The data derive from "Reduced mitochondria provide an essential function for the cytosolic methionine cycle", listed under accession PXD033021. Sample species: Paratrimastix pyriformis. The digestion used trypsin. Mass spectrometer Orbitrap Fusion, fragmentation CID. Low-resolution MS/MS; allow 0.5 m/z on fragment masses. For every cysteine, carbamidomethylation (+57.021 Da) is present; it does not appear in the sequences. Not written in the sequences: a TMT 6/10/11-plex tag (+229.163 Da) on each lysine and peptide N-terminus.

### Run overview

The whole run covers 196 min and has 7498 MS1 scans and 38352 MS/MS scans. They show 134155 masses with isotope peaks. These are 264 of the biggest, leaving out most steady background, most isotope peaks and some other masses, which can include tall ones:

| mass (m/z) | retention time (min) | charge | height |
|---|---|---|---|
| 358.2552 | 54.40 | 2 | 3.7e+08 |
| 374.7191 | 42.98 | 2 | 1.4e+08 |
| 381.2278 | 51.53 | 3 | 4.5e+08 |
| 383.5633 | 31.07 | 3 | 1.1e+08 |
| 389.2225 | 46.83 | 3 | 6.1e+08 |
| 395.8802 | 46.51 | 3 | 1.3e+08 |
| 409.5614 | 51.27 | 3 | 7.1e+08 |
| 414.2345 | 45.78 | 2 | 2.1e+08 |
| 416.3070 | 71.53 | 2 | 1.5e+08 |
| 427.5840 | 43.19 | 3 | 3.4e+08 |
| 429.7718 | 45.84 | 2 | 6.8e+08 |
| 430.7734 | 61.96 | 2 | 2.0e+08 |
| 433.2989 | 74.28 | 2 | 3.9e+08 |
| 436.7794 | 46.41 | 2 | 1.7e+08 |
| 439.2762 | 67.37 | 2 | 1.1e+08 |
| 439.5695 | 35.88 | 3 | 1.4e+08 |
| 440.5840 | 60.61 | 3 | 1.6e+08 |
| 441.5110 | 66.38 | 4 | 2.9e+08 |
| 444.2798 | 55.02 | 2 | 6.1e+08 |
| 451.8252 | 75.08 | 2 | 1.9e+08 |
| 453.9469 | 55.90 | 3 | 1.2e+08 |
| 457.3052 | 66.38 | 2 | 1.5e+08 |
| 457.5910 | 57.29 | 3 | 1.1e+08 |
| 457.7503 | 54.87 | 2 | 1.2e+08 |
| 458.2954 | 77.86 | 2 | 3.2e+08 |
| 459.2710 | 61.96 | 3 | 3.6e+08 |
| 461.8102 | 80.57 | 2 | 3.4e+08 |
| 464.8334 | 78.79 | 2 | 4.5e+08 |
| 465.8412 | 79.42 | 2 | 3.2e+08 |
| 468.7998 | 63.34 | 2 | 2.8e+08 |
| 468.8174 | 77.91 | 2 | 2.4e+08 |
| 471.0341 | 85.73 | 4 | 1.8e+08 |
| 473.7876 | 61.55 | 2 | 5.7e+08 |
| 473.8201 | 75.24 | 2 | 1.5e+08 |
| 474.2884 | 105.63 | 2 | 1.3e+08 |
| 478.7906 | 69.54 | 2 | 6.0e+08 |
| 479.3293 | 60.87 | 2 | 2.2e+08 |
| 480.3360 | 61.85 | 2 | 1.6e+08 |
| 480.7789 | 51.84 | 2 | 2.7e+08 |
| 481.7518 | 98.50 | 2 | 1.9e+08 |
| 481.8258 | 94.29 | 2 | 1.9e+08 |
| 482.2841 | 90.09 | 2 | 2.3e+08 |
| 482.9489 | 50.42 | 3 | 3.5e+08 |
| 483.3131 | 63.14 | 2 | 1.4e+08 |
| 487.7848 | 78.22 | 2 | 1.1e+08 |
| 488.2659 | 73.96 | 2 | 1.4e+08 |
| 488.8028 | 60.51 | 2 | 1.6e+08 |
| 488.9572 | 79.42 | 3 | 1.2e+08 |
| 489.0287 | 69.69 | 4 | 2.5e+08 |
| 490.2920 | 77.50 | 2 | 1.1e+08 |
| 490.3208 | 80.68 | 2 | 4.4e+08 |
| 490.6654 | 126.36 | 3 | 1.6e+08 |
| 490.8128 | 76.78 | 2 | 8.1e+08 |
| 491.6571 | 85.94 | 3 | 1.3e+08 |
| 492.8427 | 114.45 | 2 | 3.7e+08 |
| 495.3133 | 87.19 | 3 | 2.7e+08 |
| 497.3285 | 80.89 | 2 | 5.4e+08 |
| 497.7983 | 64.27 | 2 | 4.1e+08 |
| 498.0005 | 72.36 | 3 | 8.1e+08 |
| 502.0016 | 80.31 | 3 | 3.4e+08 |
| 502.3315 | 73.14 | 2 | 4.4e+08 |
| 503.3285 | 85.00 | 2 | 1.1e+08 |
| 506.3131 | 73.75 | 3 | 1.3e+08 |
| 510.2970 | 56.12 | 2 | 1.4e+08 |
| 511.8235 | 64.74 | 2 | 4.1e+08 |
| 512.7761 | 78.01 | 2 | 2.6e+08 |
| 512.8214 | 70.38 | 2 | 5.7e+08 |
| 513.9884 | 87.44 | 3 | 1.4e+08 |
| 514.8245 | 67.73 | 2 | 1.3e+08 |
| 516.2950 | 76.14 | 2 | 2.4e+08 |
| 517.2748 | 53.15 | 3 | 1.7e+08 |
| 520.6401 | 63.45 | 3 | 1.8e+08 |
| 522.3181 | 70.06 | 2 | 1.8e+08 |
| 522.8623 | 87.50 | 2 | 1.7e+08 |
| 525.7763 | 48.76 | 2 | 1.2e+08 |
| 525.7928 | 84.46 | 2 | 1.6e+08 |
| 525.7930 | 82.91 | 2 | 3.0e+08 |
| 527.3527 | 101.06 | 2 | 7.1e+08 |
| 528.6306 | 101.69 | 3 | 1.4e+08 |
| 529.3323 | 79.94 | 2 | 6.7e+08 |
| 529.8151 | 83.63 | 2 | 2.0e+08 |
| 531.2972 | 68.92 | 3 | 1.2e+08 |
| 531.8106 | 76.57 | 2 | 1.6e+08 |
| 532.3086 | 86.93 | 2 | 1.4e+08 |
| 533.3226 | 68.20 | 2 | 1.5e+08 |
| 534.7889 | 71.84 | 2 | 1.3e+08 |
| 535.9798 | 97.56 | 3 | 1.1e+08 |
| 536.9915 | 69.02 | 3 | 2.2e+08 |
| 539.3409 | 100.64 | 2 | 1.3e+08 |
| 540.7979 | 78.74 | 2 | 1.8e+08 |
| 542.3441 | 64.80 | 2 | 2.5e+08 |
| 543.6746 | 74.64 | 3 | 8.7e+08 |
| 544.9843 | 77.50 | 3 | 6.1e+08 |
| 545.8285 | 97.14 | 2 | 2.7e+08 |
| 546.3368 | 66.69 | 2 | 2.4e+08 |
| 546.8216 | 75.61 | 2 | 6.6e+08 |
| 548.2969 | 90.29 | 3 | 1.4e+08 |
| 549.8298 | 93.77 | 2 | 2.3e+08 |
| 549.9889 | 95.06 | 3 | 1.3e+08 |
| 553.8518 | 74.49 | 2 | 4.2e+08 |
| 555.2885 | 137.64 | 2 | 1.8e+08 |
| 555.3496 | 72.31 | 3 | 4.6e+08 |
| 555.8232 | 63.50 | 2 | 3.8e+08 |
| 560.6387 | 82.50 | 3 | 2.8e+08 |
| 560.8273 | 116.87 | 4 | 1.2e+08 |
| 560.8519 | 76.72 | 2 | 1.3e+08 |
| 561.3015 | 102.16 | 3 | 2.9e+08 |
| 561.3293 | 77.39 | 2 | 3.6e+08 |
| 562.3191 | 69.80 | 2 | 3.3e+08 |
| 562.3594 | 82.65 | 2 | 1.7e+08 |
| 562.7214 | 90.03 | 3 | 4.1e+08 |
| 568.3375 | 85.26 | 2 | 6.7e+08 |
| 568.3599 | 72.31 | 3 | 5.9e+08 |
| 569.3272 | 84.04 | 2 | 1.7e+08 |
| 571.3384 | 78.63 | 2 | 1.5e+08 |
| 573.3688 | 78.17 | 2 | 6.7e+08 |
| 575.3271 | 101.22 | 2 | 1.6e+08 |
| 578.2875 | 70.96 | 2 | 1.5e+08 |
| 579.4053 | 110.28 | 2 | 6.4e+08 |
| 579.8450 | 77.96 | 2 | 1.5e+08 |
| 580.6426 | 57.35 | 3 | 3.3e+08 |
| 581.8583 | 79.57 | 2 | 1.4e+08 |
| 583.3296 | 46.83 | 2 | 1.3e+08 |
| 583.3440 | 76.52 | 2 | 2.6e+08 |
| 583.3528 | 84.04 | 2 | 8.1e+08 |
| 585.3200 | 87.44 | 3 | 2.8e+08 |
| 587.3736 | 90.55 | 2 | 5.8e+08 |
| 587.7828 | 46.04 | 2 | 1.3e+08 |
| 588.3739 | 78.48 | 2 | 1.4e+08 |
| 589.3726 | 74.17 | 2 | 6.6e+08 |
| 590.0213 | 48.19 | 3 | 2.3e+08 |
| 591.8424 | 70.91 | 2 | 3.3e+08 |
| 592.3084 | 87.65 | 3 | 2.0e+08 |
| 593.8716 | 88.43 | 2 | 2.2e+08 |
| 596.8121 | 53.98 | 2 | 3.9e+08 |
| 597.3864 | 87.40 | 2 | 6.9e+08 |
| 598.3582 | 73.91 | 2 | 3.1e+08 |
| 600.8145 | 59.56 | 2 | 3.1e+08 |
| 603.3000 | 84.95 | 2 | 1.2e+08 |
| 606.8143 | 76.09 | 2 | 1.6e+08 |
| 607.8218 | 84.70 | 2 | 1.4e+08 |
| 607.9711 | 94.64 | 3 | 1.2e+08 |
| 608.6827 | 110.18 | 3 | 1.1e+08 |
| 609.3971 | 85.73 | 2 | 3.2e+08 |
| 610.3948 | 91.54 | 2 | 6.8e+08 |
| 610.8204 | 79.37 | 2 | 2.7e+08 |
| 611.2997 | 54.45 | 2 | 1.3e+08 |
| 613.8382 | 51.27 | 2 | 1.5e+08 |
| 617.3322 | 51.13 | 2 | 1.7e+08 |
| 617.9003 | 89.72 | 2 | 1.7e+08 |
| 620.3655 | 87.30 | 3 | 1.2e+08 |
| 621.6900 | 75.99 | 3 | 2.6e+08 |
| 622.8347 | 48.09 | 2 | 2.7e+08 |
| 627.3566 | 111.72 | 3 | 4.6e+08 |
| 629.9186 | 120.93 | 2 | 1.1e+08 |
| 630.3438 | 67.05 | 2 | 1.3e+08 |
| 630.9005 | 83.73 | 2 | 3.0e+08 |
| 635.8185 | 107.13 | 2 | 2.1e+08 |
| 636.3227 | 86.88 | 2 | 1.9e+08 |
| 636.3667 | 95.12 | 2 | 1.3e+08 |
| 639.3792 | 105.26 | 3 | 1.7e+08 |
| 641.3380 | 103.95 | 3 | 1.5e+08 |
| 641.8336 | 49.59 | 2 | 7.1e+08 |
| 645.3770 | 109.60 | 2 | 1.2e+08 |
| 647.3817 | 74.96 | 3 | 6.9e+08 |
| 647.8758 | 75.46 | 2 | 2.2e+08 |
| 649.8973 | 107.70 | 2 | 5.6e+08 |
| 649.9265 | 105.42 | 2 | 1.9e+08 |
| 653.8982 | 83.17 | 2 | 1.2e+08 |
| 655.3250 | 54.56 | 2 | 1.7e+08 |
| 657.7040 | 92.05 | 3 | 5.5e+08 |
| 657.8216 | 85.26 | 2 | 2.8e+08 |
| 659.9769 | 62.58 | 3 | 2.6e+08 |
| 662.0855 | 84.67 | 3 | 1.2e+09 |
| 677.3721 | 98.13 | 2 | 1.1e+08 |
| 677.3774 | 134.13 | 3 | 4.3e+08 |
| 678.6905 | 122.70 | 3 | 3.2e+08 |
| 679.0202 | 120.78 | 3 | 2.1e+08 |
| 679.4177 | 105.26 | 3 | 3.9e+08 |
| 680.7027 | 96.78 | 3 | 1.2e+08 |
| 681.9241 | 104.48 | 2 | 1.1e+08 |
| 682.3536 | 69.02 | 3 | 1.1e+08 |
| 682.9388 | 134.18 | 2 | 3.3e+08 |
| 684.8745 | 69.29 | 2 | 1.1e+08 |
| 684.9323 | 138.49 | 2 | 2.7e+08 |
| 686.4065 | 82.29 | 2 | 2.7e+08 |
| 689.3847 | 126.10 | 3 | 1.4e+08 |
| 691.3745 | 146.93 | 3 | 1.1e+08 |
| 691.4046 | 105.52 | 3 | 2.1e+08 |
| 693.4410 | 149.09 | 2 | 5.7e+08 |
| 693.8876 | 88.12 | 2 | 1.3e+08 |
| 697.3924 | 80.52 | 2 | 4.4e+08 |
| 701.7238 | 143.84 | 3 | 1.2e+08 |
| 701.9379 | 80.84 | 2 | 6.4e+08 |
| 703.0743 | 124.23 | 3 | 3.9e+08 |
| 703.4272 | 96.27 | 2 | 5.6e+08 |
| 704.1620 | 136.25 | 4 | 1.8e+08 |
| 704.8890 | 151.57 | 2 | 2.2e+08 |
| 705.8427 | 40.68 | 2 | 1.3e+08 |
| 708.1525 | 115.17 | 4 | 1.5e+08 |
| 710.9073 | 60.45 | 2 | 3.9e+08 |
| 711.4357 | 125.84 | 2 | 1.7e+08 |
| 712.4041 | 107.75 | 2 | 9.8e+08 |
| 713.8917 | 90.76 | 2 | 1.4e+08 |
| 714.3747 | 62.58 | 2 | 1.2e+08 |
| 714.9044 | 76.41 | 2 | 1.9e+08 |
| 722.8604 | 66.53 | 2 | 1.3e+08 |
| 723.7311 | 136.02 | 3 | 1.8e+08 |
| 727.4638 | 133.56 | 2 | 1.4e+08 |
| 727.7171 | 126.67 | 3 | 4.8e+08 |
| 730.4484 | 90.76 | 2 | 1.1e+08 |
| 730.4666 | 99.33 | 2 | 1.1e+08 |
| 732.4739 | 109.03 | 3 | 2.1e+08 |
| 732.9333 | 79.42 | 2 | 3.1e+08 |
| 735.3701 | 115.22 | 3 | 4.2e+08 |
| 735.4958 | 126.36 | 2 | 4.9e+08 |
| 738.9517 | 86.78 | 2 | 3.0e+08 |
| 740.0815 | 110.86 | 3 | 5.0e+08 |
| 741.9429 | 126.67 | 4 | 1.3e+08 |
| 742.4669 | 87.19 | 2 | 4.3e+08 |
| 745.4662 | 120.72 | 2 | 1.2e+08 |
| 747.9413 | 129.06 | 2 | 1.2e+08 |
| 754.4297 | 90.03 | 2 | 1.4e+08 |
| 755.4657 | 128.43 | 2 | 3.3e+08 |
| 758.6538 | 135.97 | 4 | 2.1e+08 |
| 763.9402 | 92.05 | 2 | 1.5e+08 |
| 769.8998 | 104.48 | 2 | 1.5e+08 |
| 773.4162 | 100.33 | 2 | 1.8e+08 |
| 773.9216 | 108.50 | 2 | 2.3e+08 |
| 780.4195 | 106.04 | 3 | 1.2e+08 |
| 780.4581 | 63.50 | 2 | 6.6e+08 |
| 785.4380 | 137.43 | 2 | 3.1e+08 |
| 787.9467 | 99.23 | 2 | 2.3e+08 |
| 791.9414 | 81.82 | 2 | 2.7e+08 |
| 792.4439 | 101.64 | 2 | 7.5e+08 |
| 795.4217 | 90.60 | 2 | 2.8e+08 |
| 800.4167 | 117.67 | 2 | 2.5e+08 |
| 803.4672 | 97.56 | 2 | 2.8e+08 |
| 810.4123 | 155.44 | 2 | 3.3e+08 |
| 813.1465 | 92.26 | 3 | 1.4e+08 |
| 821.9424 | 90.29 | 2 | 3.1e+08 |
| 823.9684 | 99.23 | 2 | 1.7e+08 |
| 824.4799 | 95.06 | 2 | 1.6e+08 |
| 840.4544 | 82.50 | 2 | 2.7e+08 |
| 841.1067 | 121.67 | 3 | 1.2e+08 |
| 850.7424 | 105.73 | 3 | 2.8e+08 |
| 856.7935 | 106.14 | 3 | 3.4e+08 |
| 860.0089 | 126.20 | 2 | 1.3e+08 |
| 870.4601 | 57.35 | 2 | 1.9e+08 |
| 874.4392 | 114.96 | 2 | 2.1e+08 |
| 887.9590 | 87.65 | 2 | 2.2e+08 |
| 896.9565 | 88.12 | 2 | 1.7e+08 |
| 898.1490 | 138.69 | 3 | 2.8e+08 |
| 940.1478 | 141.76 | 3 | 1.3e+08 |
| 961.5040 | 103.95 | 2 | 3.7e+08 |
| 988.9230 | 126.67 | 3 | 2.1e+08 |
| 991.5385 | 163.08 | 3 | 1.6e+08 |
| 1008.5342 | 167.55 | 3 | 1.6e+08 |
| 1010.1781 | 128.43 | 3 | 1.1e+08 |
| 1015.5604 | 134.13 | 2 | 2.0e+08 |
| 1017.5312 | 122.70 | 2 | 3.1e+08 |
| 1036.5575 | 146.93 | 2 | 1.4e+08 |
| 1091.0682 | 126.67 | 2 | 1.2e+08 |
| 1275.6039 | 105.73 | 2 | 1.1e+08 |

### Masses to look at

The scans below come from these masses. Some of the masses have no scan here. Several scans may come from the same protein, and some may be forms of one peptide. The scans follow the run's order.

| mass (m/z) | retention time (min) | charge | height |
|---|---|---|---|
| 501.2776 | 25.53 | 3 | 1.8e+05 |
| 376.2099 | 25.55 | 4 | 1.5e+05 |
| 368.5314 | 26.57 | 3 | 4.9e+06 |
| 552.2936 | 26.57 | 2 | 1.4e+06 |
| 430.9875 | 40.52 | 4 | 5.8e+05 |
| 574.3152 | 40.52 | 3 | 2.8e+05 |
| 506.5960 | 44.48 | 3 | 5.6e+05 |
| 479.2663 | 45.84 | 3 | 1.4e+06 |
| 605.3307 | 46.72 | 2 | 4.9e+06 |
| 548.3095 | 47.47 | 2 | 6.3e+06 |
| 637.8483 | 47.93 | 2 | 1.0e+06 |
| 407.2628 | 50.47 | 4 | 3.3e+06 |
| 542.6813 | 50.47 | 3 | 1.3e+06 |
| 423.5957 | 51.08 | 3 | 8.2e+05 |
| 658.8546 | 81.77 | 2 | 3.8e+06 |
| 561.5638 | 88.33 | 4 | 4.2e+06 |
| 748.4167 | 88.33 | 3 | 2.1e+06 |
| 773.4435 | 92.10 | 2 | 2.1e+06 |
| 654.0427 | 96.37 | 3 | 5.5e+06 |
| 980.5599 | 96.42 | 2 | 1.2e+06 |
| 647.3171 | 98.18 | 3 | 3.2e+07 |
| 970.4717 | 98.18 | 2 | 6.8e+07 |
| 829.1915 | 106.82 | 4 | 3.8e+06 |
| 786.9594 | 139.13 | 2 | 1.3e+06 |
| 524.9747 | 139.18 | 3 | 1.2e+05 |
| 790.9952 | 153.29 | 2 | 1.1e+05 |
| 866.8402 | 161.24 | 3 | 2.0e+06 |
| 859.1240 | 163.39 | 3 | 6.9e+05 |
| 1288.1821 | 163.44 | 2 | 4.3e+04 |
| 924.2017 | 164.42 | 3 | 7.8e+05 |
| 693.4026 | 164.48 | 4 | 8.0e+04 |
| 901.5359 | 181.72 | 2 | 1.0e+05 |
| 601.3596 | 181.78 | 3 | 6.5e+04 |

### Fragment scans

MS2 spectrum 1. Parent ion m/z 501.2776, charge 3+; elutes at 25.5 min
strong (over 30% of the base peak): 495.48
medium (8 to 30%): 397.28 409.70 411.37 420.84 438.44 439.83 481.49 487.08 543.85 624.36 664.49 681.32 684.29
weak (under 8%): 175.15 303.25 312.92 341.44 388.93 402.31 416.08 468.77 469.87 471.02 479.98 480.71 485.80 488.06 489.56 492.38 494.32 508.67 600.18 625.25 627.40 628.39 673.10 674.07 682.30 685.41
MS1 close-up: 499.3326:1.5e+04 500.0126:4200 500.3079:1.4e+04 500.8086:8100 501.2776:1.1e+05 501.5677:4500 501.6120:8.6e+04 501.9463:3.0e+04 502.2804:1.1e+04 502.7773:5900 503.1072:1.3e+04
Peak identities: y1 +R at 175.15 | y3 +IQ at 416.08 | y4 +A at 487.08 | y5 +H at 624.36 | y6 +G at 681.32 | y7^2 +H at 409.70 | y8^2 +G at 438.44 | b4 at 627.40 | b5 +G at 684.29 | b6^2 +H at 411.37 | b7^2 +G at 439.83 | b9^2 +HA at 543.85 | b11^2 +IQ at 664.49 | precursor-H2O^3 at 495.48 | y4 isotope at 488.06 | y5 isotope at 625.25 | b4 isotope at 628.39 | y6 isotope at 682.30 | b5 isotope at 685.41
Candidates, best first:
  TAPQGHGHAIQR - 99%
Source protein: Hydrolase (PAPYR_455, A0ABQ8UVR1)

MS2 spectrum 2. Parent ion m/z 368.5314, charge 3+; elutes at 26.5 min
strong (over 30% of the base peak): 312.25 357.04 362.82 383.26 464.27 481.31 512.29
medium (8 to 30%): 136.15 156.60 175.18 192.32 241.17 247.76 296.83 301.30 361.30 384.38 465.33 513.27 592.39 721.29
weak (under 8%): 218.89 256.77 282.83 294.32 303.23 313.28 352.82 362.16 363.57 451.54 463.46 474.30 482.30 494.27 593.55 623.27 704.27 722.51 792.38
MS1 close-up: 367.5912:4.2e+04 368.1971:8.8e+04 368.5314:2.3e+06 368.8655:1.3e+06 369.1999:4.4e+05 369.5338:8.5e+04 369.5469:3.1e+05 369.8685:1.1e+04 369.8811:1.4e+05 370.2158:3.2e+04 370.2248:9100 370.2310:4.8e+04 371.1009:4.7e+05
Peak identities: y1 +R at 175.18 | y2 +H at 312.25 | y2^2 at 156.60 | y3 +A at 383.26 | y3^2 at 192.32 | y4 +E at 512.29 | y4^2 at 256.77 | b1 +A at 301.30 | b2 +Y at 464.27 | b3 +Q at 592.39 | b3^2 at 296.83 | b4 +E at 721.29 | b4^2 at 361.30 | b5 +A at 792.38 | y4-H2O at 494.27 | y4-H2O^2 at 247.76 | precursor-H2O^3 at 362.82 | immonium Y at 136.15 | y3 isotope at 384.38 | y4 isotope at 513.27 | b3 isotope at 593.55
Candidates, best first:
  AYQEAHR - 99%
Source protein: Aconitate hydratase, mitochondrial (PAPYR_5378, A0ABQ8UQ67)

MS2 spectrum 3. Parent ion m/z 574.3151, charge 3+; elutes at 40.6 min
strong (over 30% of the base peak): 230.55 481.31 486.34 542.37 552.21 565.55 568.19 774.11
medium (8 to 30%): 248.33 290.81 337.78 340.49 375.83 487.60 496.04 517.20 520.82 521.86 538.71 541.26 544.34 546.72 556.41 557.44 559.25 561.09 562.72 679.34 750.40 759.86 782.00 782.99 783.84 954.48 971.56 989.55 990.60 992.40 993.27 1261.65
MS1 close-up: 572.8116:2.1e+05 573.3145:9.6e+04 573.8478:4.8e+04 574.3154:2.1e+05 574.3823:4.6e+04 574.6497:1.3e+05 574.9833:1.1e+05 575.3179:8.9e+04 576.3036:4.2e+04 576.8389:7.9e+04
Peak identities: y3^2 +RER at 230.55 | y5^2 +VD at 337.78 | y8 +PAE at 971.56 | y8^2 at 486.34 | y9^2 +A at 521.86 | b3 +GGH at 481.31 | b4^2 +V at 290.81 | b5 +V at 679.34 | b5^2 at 340.49 | b6 +A at 750.40 | b6^2 at 375.83 | b11 at 1261.65 | b13^2 +RE at 774.11 | precursor-H2O^3 at 568.19
Candidates, best first:
  GGHVVAPAEVDRER - 99%
Source protein: Exportin-T (PAPYR_692, A0ABQ8UUZ4)

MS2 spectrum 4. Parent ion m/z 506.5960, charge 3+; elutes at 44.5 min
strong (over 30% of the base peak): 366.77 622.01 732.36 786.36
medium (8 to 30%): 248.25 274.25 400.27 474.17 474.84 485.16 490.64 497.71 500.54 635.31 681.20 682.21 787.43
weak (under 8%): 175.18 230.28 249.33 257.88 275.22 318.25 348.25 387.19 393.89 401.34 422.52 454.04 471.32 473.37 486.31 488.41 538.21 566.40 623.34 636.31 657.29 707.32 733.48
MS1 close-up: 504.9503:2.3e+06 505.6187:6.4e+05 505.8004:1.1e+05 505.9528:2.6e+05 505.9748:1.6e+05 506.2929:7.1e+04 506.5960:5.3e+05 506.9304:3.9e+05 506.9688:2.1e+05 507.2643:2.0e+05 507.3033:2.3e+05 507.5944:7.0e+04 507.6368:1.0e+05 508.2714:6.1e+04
Peak identities: y1 +R at 175.18 | y4 +PHE at 538.21 | y5 +P at 635.31 | y5^2 at 318.25 | y6 +P at 732.36 | y6^2 at 366.77 | b2 +AV at 400.27 | b4 +PC at 657.29 | b5 +E at 786.36 | b5^2 at 393.89 | b7^2 +PP at 490.64 | precursor-H2O^3 at 500.54 | b2 isotope at 401.34 | y5 isotope at 636.31 | y6 isotope at 733.48 | b5 isotope at 787.43
Candidates, best first:
  AVPCEPPPHER - 99%
Source protein: Hydrolase (PAPYR_455, A0ABQ8UVR1)

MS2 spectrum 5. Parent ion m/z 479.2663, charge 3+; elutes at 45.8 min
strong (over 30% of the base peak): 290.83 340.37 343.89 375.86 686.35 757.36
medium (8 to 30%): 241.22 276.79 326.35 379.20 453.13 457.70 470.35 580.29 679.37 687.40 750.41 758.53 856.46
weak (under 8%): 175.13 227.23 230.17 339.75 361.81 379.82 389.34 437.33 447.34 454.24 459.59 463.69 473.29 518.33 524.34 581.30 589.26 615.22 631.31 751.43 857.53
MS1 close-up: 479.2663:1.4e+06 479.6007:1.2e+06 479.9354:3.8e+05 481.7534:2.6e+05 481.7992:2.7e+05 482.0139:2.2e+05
Compared with scan 3, this peptide measures about 285.15 Da lighter. Shared peaks include scan 3's b4^2, b5, b5^2, b6 and b6^2. Shifted by that mass, divided by the ion's charge: that scan's b13^2 to 631.31 (b11^2 here), y8 to 686.35 (y6 here), y8^2 to 343.89 (y6^2 here), y9^2 to 379.20 (y7^2 here).
Peak identities: y1 +R at 175.13 | y4 +EVD at 518.33 | y5 +A at 589.26 | y6 +P at 686.35 | y6^2 at 343.89 | y7 +A at 757.36 | y7^2 at 379.20 | y8 +V at 856.46 | b3^2 +GGH at 241.22 | b4 +V at 580.29 | b4^2 at 290.83 | b5 +V at 679.37 | b5^2 at 340.37 | b6 +A at 750.41 | b6^2 at 375.86 | b9^2 +PAE at 524.34 | b11^2 +VD at 631.31 | b4 isotope at 581.30 | y6 isotope at 687.40 | b6 isotope at 751.43 | y7 isotope at 758.53 | y8 isotope at 857.53
Candidates, best first:
  GGHVVAPAEVDR - 99%
Source protein: Exportin-T (PAPYR_692, A0ABQ8UUZ4)

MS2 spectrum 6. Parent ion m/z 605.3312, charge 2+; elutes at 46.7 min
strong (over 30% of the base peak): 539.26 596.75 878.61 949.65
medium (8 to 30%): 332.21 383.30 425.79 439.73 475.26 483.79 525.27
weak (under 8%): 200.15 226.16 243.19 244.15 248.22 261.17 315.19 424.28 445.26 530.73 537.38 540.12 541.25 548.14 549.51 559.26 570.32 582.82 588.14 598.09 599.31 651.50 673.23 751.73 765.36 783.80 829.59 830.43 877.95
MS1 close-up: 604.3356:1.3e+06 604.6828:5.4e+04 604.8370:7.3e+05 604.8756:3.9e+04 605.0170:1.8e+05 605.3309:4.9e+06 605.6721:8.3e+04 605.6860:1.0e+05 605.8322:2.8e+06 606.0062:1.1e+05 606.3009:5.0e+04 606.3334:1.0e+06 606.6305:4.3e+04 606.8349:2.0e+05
Peak identities: y2 +QN at 261.17 | y3 +A at 332.21 | b2 +GH at 424.28 | b3 +L at 537.38 | b4 +N at 651.50 | b5 +N at 765.36 | b5^2 at 383.30 | b6 +I at 878.61 | b6^2 at 439.73 | b7 +A at 949.65 | b7^2 at 475.26 | b8^2 +Q at 539.26 | y2-H2O at 243.19 | y3-NH3 at 315.19 | precursor-H2O^2 at 596.75
Candidates, best first:
  GHLNNIAQN - 99%
Source protein: Aconitate hydratase, mitochondrial (PAPYR_5378, A0ABQ8UQ67)

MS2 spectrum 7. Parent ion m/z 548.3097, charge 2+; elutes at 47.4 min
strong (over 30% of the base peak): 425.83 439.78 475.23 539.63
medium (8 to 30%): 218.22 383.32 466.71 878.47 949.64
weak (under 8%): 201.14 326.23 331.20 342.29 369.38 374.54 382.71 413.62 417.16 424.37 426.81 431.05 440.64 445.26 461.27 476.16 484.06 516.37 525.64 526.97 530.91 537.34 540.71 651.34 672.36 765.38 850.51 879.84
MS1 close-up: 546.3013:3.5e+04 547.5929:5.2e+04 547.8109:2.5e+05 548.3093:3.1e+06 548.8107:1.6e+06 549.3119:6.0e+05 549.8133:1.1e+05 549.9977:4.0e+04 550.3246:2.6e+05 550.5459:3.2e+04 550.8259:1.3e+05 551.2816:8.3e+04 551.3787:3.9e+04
Against scan 6, this peptide measures about 114.04 Da lighter. The peaks in common include scan 6's b3, b4, b5, b5^2, b6, b6^2, b7 and b7^2. Moved by the same mass: that scan's y3 to 218.22 (y2 here).
Peak identities: y2 +AQ at 218.22 | y3 +I at 331.20 | b2 +GH at 424.37 | b3 +L at 537.34 | b4 +N at 651.34 | b4^2 at 326.23 | b5 +N at 765.38 | b5^2 at 383.32 | b6 +I at 878.47 | b6^2 at 439.78 | b7 +A at 949.64 | b7^2 at 475.23 | y2-NH3 at 201.14 | precursor-H2O^2 at 539.63
Candidates, best first:
  GHLNNIAQ - 99%
Source protein: Aconitate hydratase, mitochondrial (PAPYR_5378, A0ABQ8UQ67)

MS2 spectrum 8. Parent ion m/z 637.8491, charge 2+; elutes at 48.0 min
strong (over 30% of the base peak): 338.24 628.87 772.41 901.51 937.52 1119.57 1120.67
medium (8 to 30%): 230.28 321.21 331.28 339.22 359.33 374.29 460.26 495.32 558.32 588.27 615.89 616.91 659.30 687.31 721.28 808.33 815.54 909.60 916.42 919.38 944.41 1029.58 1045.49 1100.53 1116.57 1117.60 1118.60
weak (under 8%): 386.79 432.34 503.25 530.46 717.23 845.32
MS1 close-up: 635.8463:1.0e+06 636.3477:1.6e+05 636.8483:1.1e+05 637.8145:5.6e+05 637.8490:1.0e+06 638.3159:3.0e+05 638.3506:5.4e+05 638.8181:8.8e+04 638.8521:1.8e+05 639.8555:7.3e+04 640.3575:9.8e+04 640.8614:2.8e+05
Peak identities: y4 at 460.26 | y5 +Q at 588.27 | y6 +A at 659.30 | y8 +GE at 845.32 | y9 +A at 916.42 | b5 at 687.31 | b8 +QLT at 1029.58 | b9 +A at 1100.53 | y6-H2O^2 at 321.21 | a1 at 331.28 | precursor-H2O^2 at 628.87
Candidates, best first:
  EAGEAQLTAR - 95%
Source protein: TRAF-type domain-containing protein (PAPYR_11366, A0ABQ8U5P1)

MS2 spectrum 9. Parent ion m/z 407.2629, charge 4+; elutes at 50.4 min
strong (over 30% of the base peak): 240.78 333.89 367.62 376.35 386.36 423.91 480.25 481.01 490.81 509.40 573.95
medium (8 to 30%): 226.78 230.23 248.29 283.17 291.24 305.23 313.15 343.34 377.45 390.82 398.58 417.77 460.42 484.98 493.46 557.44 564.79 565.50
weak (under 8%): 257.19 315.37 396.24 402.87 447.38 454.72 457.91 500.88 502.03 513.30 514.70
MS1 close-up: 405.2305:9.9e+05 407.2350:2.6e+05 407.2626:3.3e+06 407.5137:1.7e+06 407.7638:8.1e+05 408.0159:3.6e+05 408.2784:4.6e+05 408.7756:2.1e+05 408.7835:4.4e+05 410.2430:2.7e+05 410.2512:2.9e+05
Peak identities: y1 +K at 376.35 | y3^2 +LK at 423.91 | y4^2 +N at 481.01 | y5^2 +G at 509.40 | y6^2 +E at 573.95 | b1 +I at 343.34 | b2 +H at 480.25 | b2^2 at 240.78 | b3^2 +E at 305.23 | b4^2 +G at 333.89 | b5^2 +N at 390.82 | b6^2 +L at 447.38 | a1 at 315.37 | y1 isotope at 377.45
Candidates, best first:
  IHEGNLKK - 99%
Source protein: Aconitate hydratase, mitochondrial (PAPYR_5378, A0ABQ8UQ67)

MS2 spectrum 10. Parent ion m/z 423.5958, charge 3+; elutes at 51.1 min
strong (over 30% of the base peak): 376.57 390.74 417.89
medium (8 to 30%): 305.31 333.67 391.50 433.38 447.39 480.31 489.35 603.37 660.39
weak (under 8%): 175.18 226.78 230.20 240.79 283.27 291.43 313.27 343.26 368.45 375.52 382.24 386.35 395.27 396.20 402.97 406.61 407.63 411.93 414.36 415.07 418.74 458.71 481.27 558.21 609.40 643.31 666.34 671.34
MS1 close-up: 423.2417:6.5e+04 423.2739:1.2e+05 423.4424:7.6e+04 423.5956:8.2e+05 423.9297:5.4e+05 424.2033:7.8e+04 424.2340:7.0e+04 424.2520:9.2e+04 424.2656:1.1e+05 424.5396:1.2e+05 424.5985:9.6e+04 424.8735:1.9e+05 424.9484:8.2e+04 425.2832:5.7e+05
Compared with scan 9, this peptide measures about 357.26 Da lighter. Recurring here: scan 9's b1, b2, b3^2, b4^2, b5^2 and b6^2. Shifted by that mass, divided by the ion's charge: that scan's y6^2 to 395.27 (y5^2 here).
Peak identities: y2 +LK at 489.35 | y3 +N at 603.37 | y4 +G at 660.39 | y5^2 +E at 395.27 | b1 +I at 343.26 | b2 +H at 480.31 | b3 +E at 609.40 | b3^2 at 305.31 | b4 +G at 666.34 | b4^2 at 333.67 | b5^2 +N at 390.74 | b6^2 +L at 447.39 | precursor-H2O^3 at 417.89 | b2 isotope at 481.27
Candidates, best first:
  IHEGNLK - 99%
Source protein: Aconitate hydratase, mitochondrial (PAPYR_5378, A0ABQ8UQ67)

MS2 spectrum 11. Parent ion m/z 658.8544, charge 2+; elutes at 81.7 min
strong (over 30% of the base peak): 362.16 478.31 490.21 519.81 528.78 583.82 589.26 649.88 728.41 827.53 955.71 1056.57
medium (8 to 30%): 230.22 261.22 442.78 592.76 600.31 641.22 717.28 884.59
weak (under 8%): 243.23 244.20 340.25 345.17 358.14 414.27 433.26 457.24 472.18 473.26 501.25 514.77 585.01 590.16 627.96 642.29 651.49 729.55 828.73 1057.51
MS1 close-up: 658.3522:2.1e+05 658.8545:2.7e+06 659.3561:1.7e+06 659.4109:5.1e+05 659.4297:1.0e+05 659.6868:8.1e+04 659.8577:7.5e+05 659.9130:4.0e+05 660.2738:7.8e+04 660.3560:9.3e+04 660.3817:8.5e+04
Peak identities: y2 +QN at 261.22 | y3 +T at 362.16 | y4 +A at 433.26 | y5 +G at 490.21 | y6 +V at 589.26 | y7 +Q at 717.28 | b3 +GVD at 501.25 | b4 +V at 600.31 | b5 +Q at 728.41 | b6 +V at 827.53 | b7 +G at 884.59 | b9 +AT at 1056.57 | y2-H2O at 243.23 | y3-NH3 at 345.17 | y5-H2O at 472.18 | a2 at 358.14 | precursor-H2O^2 at 649.88 | y6 isotope at 590.16 | b5 isotope at 729.55 | b9 isotope at 1057.51
Candidates, best first:
  GVDVQVGATQN - 99%
Source protein: Aconitate hydratase, mitochondrial (PAPYR_5378, A0ABQ8UQ67)

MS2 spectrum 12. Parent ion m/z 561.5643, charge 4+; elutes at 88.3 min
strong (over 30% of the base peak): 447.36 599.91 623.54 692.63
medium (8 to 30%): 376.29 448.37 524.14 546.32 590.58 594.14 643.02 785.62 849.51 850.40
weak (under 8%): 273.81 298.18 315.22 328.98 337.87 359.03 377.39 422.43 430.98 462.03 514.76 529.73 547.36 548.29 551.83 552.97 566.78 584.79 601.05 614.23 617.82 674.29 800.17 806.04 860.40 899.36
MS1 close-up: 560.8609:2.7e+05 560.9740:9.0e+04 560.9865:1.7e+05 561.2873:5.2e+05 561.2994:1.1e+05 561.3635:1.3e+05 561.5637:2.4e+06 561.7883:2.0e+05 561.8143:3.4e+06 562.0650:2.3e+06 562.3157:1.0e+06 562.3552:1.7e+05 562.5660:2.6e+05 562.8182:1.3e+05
Peak identities: y1 +K at 376.29 | y2 +A at 447.36 | y3 +V at 546.32 | y3^2 at 273.81 | y4 +Q at 674.29 | y4^2 at 337.87 | y5 +W at 860.40 | y5^2 at 430.98 | b3 +NHL at 594.14 | b9^2 at 643.02 | b10^2 +V at 692.63 | b11^2 +W at 785.62 | b12^2 +Q at 849.51 | y8-H2O^2 or b13^3 at 599.91 | y1 isotope at 377.39 | y2 isotope at 448.37 | y3 isotope at 547.36
Candidates, best first:
  NHLTGQFQEVWQVAK - 99%
Source protein: Aconitate hydratase, mitochondrial (PAPYR_5378, A0ABQ8UQ67)

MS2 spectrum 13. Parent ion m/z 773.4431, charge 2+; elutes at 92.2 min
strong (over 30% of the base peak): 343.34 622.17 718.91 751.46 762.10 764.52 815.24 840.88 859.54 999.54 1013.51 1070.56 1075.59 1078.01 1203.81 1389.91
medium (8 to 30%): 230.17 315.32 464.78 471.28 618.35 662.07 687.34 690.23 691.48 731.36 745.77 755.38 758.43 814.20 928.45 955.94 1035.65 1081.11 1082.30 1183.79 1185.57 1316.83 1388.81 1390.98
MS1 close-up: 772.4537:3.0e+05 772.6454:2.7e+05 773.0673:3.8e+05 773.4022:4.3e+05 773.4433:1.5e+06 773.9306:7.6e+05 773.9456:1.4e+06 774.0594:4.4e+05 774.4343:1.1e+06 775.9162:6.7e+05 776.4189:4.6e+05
Peak identities: y6 at 618.35 | y7 +I at 731.36 | y8 +Q at 859.54 | y10 +SE at 1075.59 | y11 +Q at 1203.81 | b1 +I at 343.34 | b2 +Q at 471.28 | b4 +SE at 687.34 | b5 +Q at 815.24 | b6 +I at 928.45 | b7 +A at 999.54 | b8 +A at 1070.56 | b9 +L at 1183.79 | y11-H2O at 1185.57 | a1 at 315.32 | precursor-H2O^2 at 764.52
Candidates, best first:
  IQSEQIAALTSR - 99%
Source protein: TRAF-type domain-containing protein (PAPYR_11366, A0ABQ8U5P1)

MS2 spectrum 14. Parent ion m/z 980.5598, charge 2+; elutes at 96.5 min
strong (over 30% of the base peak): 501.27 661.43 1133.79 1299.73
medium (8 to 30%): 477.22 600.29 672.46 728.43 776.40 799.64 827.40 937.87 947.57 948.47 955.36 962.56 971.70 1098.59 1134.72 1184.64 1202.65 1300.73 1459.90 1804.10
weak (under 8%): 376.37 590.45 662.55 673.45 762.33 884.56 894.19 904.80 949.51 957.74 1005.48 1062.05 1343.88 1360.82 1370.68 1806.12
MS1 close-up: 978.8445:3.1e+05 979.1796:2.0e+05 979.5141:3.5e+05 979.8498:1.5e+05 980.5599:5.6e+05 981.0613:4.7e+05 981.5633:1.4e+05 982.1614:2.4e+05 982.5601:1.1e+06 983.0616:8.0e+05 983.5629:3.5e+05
Against scan 11, this peptide measures about 643.41 Da heavier. The peaks in common include that scan's b3, b4, b5, b6 and b7. Moved by the same mass: that scan's y2 to 904.80 (y6 here), y3 to 1005.48 (y7 here), y5 to 1133.79 (y9 here), y7 to 1360.82 (y11 here).
Peak identities: y1 +K at 376.37 | y2 +T at 477.22 | y3 +L at 590.45 | y4 +A at 661.43 | y5 +N[+0.9840] at 776.40 | y6 +Q at 904.80 | y7 +T at 1005.48 | y9 +GA at 1133.79 | y11 +QV at 1360.82 | y12 +V at 1459.90 | b3 +GVD at 501.27 | b4 +V at 600.29 | b5 +Q at 728.43 | b6 +V at 827.40 | b7 +G at 884.56 | b8 +A at 955.36 | b10 +TQ at 1184.64 | b11 +N[+0.9840] at 1299.73 | b12 +A at 1370.68 | y11-NH3 at 1343.88 | a6 at 799.64 | precursor-H2O^2 at 971.70 | y4 isotope at 662.55 | y9 isotope at 1134.72 | b11 isotope at 1300.73
Candidates, best first:
  GVDVQVGATQN[+0.9840]ALTK - 99%
Source protein: Aconitate hydratase, mitochondrial (PAPYR_5378, A0ABQ8UQ67)

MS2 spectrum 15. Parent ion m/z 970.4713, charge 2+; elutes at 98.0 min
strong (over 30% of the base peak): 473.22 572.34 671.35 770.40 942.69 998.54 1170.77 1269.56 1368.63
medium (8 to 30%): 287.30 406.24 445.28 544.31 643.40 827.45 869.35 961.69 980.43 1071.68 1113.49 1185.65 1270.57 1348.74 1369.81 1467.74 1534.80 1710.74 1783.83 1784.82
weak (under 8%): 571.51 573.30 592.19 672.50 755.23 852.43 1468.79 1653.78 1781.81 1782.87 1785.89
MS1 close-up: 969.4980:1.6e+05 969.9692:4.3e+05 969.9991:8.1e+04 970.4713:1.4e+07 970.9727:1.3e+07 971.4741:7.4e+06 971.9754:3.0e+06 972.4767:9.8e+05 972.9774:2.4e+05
Peak identities: y4 at 406.24 | y6 +GE at 592.19 | y7 +Y at 755.23 | y8 +N at 869.35 | y9 +E at 998.54 | y10 +D at 1113.49 | y12 +VG at 1269.56 | y13 +V at 1368.63 | y14 +V at 1467.74 | y15 +W at 1653.78 | b1 +G at 287.30 | b2 +W at 473.22 | b3 +V at 572.34 | b4 +V at 671.35 | b5 +V at 770.40 | b7 +GD at 942.69 | b8 +E at 1071.68 | b9 +N at 1185.65 | b10 +Y at 1348.74 | b12 +GE at 1534.80 | y8-NH3 at 852.43 | y9-H2O at 980.43 | a2 at 445.28 | a3 at 544.31 | a4 at 643.40 | b6 or y15^2 at 827.45 | precursor-H2O^2 at 961.69 | b3 isotope at 573.30 | b4 isotope at 672.50 | y12 isotope at 1270.57 | y13 isotope at 1369.81 | y14 isotope at 1468.79
Candidates, best first:
  GWVVVGDENYGEGSSR - 99%
Source protein: Aconitate hydratase, mitochondrial (PAPYR_5378, A0ABQ8UQ67)

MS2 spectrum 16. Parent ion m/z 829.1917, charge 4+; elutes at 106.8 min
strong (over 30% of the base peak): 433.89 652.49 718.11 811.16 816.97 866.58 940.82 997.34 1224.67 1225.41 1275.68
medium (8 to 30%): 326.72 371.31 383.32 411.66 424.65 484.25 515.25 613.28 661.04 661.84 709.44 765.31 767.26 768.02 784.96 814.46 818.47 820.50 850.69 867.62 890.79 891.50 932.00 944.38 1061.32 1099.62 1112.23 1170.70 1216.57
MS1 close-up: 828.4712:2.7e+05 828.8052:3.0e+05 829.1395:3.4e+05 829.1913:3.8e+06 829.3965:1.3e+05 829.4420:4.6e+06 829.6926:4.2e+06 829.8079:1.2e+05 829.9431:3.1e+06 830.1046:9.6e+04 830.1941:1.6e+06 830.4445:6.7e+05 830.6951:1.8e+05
Peak identities: y3 +PVR at 371.31 | y4 +I at 484.25 | y5 +E at 613.28 | y10 at 1099.62 | y11 +A at 1170.70 | y14^2 +CTH at 784.96 | y16^2 +LV at 890.79 | y17^2 +V at 940.82 | y18^2 +I at 997.34 | y19^2 +Q at 1061.32 | y22^2 +PET at 1224.67 | y22^3 at 816.97 | y23^3 +T at 850.69 | b3 +GVE at 515.25 | b4 +H at 652.49 | b4^2 at 326.72 | b5 +L at 765.31 | b5^2 at 383.32 | b6 +T at 866.58 | b6^2 at 433.89 | b10^2 at 661.84 | b11^2 +I at 718.11 | b12^2 +V at 767.26 | b24^3 or b15-H2O^2 at 944.38 | b6 isotope at 867.62
Candidates, best first:
  GVEHLTPETQIVLVCTHANGTVDEIPVR - 98%
Source protein: Aconitate hydratase, mitochondrial (PAPYR_5378, A0ABQ8UQ67)

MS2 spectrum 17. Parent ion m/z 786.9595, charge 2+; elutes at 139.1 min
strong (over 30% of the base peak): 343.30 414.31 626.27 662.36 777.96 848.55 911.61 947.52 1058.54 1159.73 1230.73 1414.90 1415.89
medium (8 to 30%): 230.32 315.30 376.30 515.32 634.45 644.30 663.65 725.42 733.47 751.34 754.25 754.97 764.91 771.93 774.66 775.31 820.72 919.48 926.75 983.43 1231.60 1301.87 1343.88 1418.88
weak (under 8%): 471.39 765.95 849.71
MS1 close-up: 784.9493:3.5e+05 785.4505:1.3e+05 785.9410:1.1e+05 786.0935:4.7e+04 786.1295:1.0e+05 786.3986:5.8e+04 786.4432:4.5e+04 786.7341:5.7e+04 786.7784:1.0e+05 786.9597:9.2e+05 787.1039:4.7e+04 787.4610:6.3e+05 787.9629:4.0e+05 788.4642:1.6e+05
Peak identities: y6 at 626.27 | y7 +V at 725.42 | y8 +W at 911.61 | y9 +F at 1058.54 | y10 +T at 1159.73 | y11 +A at 1230.73 | b1 +L at 343.30 | b2 +A at 414.31 | b3 +T at 515.32 | b4 +F at 662.36 | b5 +W at 848.55 | b6 +V at 947.52 | b10 at 1301.87 | b4-H2O at 644.30 | a1 at 315.30 | a4 at 634.45 | a6 at 919.48 | precursor-H2O^2 at 777.96 | b5 isotope at 849.71 | y11 isotope at 1231.60
Candidates, best first:
  LATFWVPSGLPR - 99%
Source protein: Hydrolase (PAPYR_455, A0ABQ8UVR1)

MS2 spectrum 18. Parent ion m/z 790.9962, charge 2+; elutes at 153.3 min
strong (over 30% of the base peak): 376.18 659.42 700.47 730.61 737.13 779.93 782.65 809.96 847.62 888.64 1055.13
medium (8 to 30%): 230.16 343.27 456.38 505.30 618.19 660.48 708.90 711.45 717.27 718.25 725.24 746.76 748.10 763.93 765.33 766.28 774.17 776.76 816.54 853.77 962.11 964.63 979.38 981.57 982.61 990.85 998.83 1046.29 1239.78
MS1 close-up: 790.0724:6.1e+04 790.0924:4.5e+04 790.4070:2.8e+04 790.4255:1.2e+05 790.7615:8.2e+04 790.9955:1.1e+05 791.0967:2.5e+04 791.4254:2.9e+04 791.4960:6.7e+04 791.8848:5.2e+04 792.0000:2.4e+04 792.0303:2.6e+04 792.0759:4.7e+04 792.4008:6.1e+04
Peak identities: y1 +K at 376.18 | y2 +E at 505.30 | y3 +L at 618.19 | y4 +F at 765.33 | b1 +I at 343.27 | b2 +I at 456.38 | b4 +FN at 717.27 | b5 +V at 816.54 | b4-NH3 at 700.47
Candidates, best first:
  IIFNVFLEK - 99%
Source protein: Macro domain-containing protein (PAPYR_3210, A0ABQ8UR79)

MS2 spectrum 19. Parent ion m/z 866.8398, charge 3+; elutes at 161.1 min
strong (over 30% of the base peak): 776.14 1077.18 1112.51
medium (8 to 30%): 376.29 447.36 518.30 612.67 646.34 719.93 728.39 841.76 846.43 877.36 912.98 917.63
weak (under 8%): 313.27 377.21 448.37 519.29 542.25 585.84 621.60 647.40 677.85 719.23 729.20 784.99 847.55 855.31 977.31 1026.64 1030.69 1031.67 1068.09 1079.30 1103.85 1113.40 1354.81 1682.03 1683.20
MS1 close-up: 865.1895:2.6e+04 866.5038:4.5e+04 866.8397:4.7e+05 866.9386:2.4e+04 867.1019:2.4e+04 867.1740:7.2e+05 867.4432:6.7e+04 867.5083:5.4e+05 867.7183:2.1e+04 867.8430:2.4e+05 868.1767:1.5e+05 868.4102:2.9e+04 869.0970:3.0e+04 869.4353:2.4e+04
Peak identities: y1 +K at 376.29 | y2 +A at 447.36 | y3 +A at 518.30 | y4 +Q at 646.34 | y6 +AE at 846.43 | y7 +A at 917.63 | y8 +I at 1030.69 | b3 +QIA at 542.25 | b7 at 1026.64 | b9^2 +GS at 585.84 | b10^2 +A at 621.60 | b11 +L at 1354.81 | b11^2 at 677.85 | b13^2 +TL at 784.99 | b14 +I at 1682.03 | b14^2 at 841.76 | b15^2 +A at 877.36 | b16^2 +A at 912.98 | b17^2 +E at 977.31 | b20^2 +QAA at 1112.51 | b13-H2O^2 at 776.14 | b10-H2O^2 or b10-NH3^2 at 612.67 | b4 or b12^2 at 728.39 | y1 isotope at 377.21 | y2 isotope at 448.37 | y3 isotope at 519.29 | y4 isotope at 647.40 | y6 isotope at 847.55 | b14 isotope at 1683.20
Candidates, best first:
  QIAWINAGSALTLIAAEQAAK - 99%
Source protein: Aconitate hydratase, mitochondrial (PAPYR_5378, A0ABQ8UQ67)

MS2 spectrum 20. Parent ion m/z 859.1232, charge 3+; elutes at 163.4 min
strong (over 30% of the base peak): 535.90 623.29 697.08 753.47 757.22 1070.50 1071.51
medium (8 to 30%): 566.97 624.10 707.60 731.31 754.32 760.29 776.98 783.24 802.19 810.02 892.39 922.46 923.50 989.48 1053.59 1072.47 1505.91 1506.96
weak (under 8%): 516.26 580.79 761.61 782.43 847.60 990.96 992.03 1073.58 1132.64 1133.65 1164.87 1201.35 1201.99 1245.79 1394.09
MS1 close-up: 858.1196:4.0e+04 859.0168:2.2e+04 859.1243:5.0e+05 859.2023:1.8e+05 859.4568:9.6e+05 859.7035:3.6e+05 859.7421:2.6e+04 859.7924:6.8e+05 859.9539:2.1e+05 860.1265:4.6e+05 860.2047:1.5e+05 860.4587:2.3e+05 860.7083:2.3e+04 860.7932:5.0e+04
Peak identities: y4 at 516.26 | y7 +GSA at 731.31 | y11 at 1070.50 | y11^2 at 535.90 | b6 at 922.46 | b8 +PI at 1132.64 | b8^2 at 566.97 | b9 +L at 1245.79 | b9^2 at 623.29 | b10^2 +F at 697.08 | b11 +I at 1505.91 | b11^2 at 753.47 | b12^2 +P at 802.19 | b21^2 at 1201.35 | y11 isotope at 1071.51 | b8 isotope at 1133.65 | b11 isotope at 1506.96
Candidates, best first:
  EMLDGFPILFIPGNAGSANQVR - 90%
Source protein: Hydrolase (PAPYR_455, A0ABQ8UVR1)

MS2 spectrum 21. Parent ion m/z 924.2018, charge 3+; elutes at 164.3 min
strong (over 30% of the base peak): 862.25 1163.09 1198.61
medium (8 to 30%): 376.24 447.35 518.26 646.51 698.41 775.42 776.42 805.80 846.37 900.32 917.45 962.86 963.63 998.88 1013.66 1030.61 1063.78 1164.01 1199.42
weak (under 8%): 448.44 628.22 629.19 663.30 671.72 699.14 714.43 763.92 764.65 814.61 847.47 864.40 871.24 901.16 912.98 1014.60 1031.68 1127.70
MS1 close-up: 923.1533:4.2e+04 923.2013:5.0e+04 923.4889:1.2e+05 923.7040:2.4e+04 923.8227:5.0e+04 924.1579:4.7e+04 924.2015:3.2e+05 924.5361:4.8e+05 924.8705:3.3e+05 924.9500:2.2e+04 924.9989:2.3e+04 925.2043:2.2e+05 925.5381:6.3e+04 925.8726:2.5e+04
Relative to scan 19, this peptide measures about 172.09 Da heavier. The peaks in common include that scan's y1, y2, y3, y4, y6, y7 and y8. Moved by the same mass, divided by the ion's charge: that scan's b3 to 714.43 (b5 here), b7 to 1198.61 (b9 here), b9^2 to 671.72 (b11^2 here), b11^2 to 763.92 (b13^2 here), b16^2 to 998.88 (b18^2 here).
Peak identities: y1 +K at 376.24 | y2 +A at 447.35 | y3 +A at 518.26 | y4 +Q at 646.51 | y5 +E at 775.42 | y6 +A at 846.37 | y7 +A at 917.45 | y8 +I at 1030.61 | b5 at 714.43 | b7 +WI at 1013.66 | b8 +N at 1127.70 | b9 +A at 1198.61 | b11^2 +GS at 671.72 | b13^2 +AL at 763.92 | b14^2 +T at 814.61 | b17^2 +LIA at 962.86 | b18^2 +A at 998.88 | b21^2 +EQA at 1163.09 | b12-H2O^2 at 698.41 | b15-H2O^2 at 862.25 | y2 isotope at 448.44 | y6 isotope at 847.47 | b7 isotope at 1014.60 | y8 isotope at 1031.68 | b9 isotope at 1199.42
Candidates, best first:
  ATQIAWINAGSALTLIAAEQAAK - 99%
Source protein: Aconitate hydratase, mitochondrial (PAPYR_5378, A0ABQ8UQ67)

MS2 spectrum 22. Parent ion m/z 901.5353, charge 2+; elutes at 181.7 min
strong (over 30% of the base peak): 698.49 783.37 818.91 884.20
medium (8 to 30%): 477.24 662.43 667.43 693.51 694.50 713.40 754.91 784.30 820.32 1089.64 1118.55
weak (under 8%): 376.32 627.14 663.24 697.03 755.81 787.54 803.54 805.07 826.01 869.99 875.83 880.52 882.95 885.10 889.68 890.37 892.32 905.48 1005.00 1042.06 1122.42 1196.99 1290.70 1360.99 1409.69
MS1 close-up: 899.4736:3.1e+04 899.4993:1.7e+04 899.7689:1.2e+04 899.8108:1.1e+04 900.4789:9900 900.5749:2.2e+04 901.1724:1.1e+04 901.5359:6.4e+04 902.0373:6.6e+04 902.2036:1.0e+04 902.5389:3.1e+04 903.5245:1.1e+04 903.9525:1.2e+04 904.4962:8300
Peak identities: y9 at 820.32 | y12 +PTA at 1089.64 | b5 at 713.40
Candidates, best first:
  LVTAVPTATLGAALGAF - 90%
Source protein: Hydrolase (PAPYR_455, A0ABQ8UVR1)

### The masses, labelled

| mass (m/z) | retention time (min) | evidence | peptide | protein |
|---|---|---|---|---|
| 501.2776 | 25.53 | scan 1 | TAPQGHGHAIQR | Hydrolase (A0ABQ8UVR1) |
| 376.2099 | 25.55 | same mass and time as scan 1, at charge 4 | TAPQGHGHAIQR | Hydrolase (A0ABQ8UVR1) |
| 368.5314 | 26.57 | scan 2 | AYQEAHR | Aconitate hydratase, mitochondrial (A0ABQ8UQ67) |
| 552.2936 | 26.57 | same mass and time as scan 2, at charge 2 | AYQEAHR | Aconitate hydratase, mitochondrial (A0ABQ8UQ67) |
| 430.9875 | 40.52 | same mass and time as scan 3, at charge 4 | GGHVVAPAEVDRER | Exportin-T (A0ABQ8UUZ4) |
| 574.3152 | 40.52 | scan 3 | GGHVVAPAEVDRER | Exportin-T (A0ABQ8UUZ4) |
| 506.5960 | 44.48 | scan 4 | AVPCEPPPHER | Hydrolase (A0ABQ8UVR1) |
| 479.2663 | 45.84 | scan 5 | GGHVVAPAEVDR | Exportin-T (A0ABQ8UUZ4) |
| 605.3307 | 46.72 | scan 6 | GHLNNIAQN | Aconitate hydratase, mitochondrial (A0ABQ8UQ67) |
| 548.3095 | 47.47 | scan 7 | GHLNNIAQ | Aconitate hydratase, mitochondrial (A0ABQ8UQ67) |
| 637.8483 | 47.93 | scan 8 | EAGEAQLTAR | TRAF-type domain-containing protein (A0ABQ8U5P1) |
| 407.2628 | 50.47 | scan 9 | IHEGNLKK | Aconitate hydratase, mitochondrial (A0ABQ8UQ67) |
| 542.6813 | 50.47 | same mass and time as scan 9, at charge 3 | IHEGNLKK | Aconitate hydratase, mitochondrial (A0ABQ8UQ67) |
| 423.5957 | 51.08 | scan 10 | IHEGNLK | Aconitate hydratase, mitochondrial (A0ABQ8UQ67) |
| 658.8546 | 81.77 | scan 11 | GVDVQVGATQN | Aconitate hydratase, mitochondrial (A0ABQ8UQ67) |
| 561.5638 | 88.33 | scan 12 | NHLTGQFQEVWQVAK | Aconitate hydratase, mitochondrial (A0ABQ8UQ67) |
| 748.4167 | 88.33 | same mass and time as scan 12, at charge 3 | NHLTGQFQEVWQVAK | Aconitate hydratase, mitochondrial (A0ABQ8UQ67) |
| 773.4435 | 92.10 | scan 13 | IQSEQIAALTSR | TRAF-type domain-containing protein (A0ABQ8U5P1) |
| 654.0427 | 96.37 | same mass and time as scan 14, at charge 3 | GVDVQVGATQN[+0.9840]ALTK | Aconitate hydratase, mitochondrial (A0ABQ8UQ67) |
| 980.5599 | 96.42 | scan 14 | GVDVQVGATQN[+0.9840]ALTK | Aconitate hydratase, mitochondrial (A0ABQ8UQ67) |
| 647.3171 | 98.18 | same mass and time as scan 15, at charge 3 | GWVVVGDENYGEGSSR | Aconitate hydratase, mitochondrial (A0ABQ8UQ67) |
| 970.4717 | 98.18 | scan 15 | GWVVVGDENYGEGSSR | Aconitate hydratase, mitochondrial (A0ABQ8UQ67) |
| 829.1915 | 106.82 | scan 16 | GVEHLTPETQIVLVCTHANGTVDEIPVR | Aconitate hydratase, mitochondrial (A0ABQ8UQ67) |
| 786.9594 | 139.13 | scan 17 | LATFWVPSGLPR | Hydrolase (A0ABQ8UVR1) |
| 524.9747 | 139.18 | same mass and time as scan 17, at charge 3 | LATFWVPSGLPR | Hydrolase (A0ABQ8UVR1) |
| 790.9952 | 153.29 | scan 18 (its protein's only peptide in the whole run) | IIFNVFLEK | Macro domain-containing protein (A0ABQ8UR79) (rests on one peptide) |
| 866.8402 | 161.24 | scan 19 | QIAWINAGSALTLIAAEQAAK | Aconitate hydratase, mitochondrial (A0ABQ8UQ67) |
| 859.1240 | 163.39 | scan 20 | EMLDGFPILFIPGNAGSANQVR | Hydrolase (A0ABQ8UVR1) |
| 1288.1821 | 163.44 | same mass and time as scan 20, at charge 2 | EMLDGFPILFIPGNAGSANQVR | Hydrolase (A0ABQ8UVR1) |
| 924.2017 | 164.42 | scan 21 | ATQIAWINAGSALTLIAAEQAAK | Aconitate hydratase, mitochondrial (A0ABQ8UQ67) |
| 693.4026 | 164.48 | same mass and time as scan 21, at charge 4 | ATQIAWINAGSALTLIAAEQAAK | Aconitate hydratase, mitochondrial (A0ABQ8UQ67) |
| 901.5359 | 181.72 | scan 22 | LVTAVPTATLGAALGAF | Hydrolase (A0ABQ8UVR1) |
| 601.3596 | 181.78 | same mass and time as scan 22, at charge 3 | LVTAVPTATLGAALGAF | Hydrolase (A0ABQ8UVR1) |

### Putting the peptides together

- Scans 1, 4, 17, 20 and 22: 5 peptides of Hydrolase (PAPYR_455, A0ABQ8UVR1). These scans cover residues 42-63, 500-511, 738-748, 847-863 and 1029-1040 of its 1192 residues.
- Scans 2, 6, 7, 9, 10, 11, 12, 14, 15, 16, 19 and 21: 12 peptides of Aconitate hydratase, mitochondrial (PAPYR_5378, A0ABQ8UQ67). These scans cover residues 592-600, 607-621, 629-666, 689-696, 723-750 and 755-777 of its 780 residues.
- Scans 3 and 5: 2 peptides of Exportin-T (PAPYR_692, A0ABQ8UUZ4). These scans cover residues 699-712 of its 887 residues.
- Scans 8 and 13: 2 peptides of TRAF-type domain-containing protein (PAPYR_11366, A0ABQ8U5P1). These scans cover residues 309-318 and 395-406 of its 559 residues.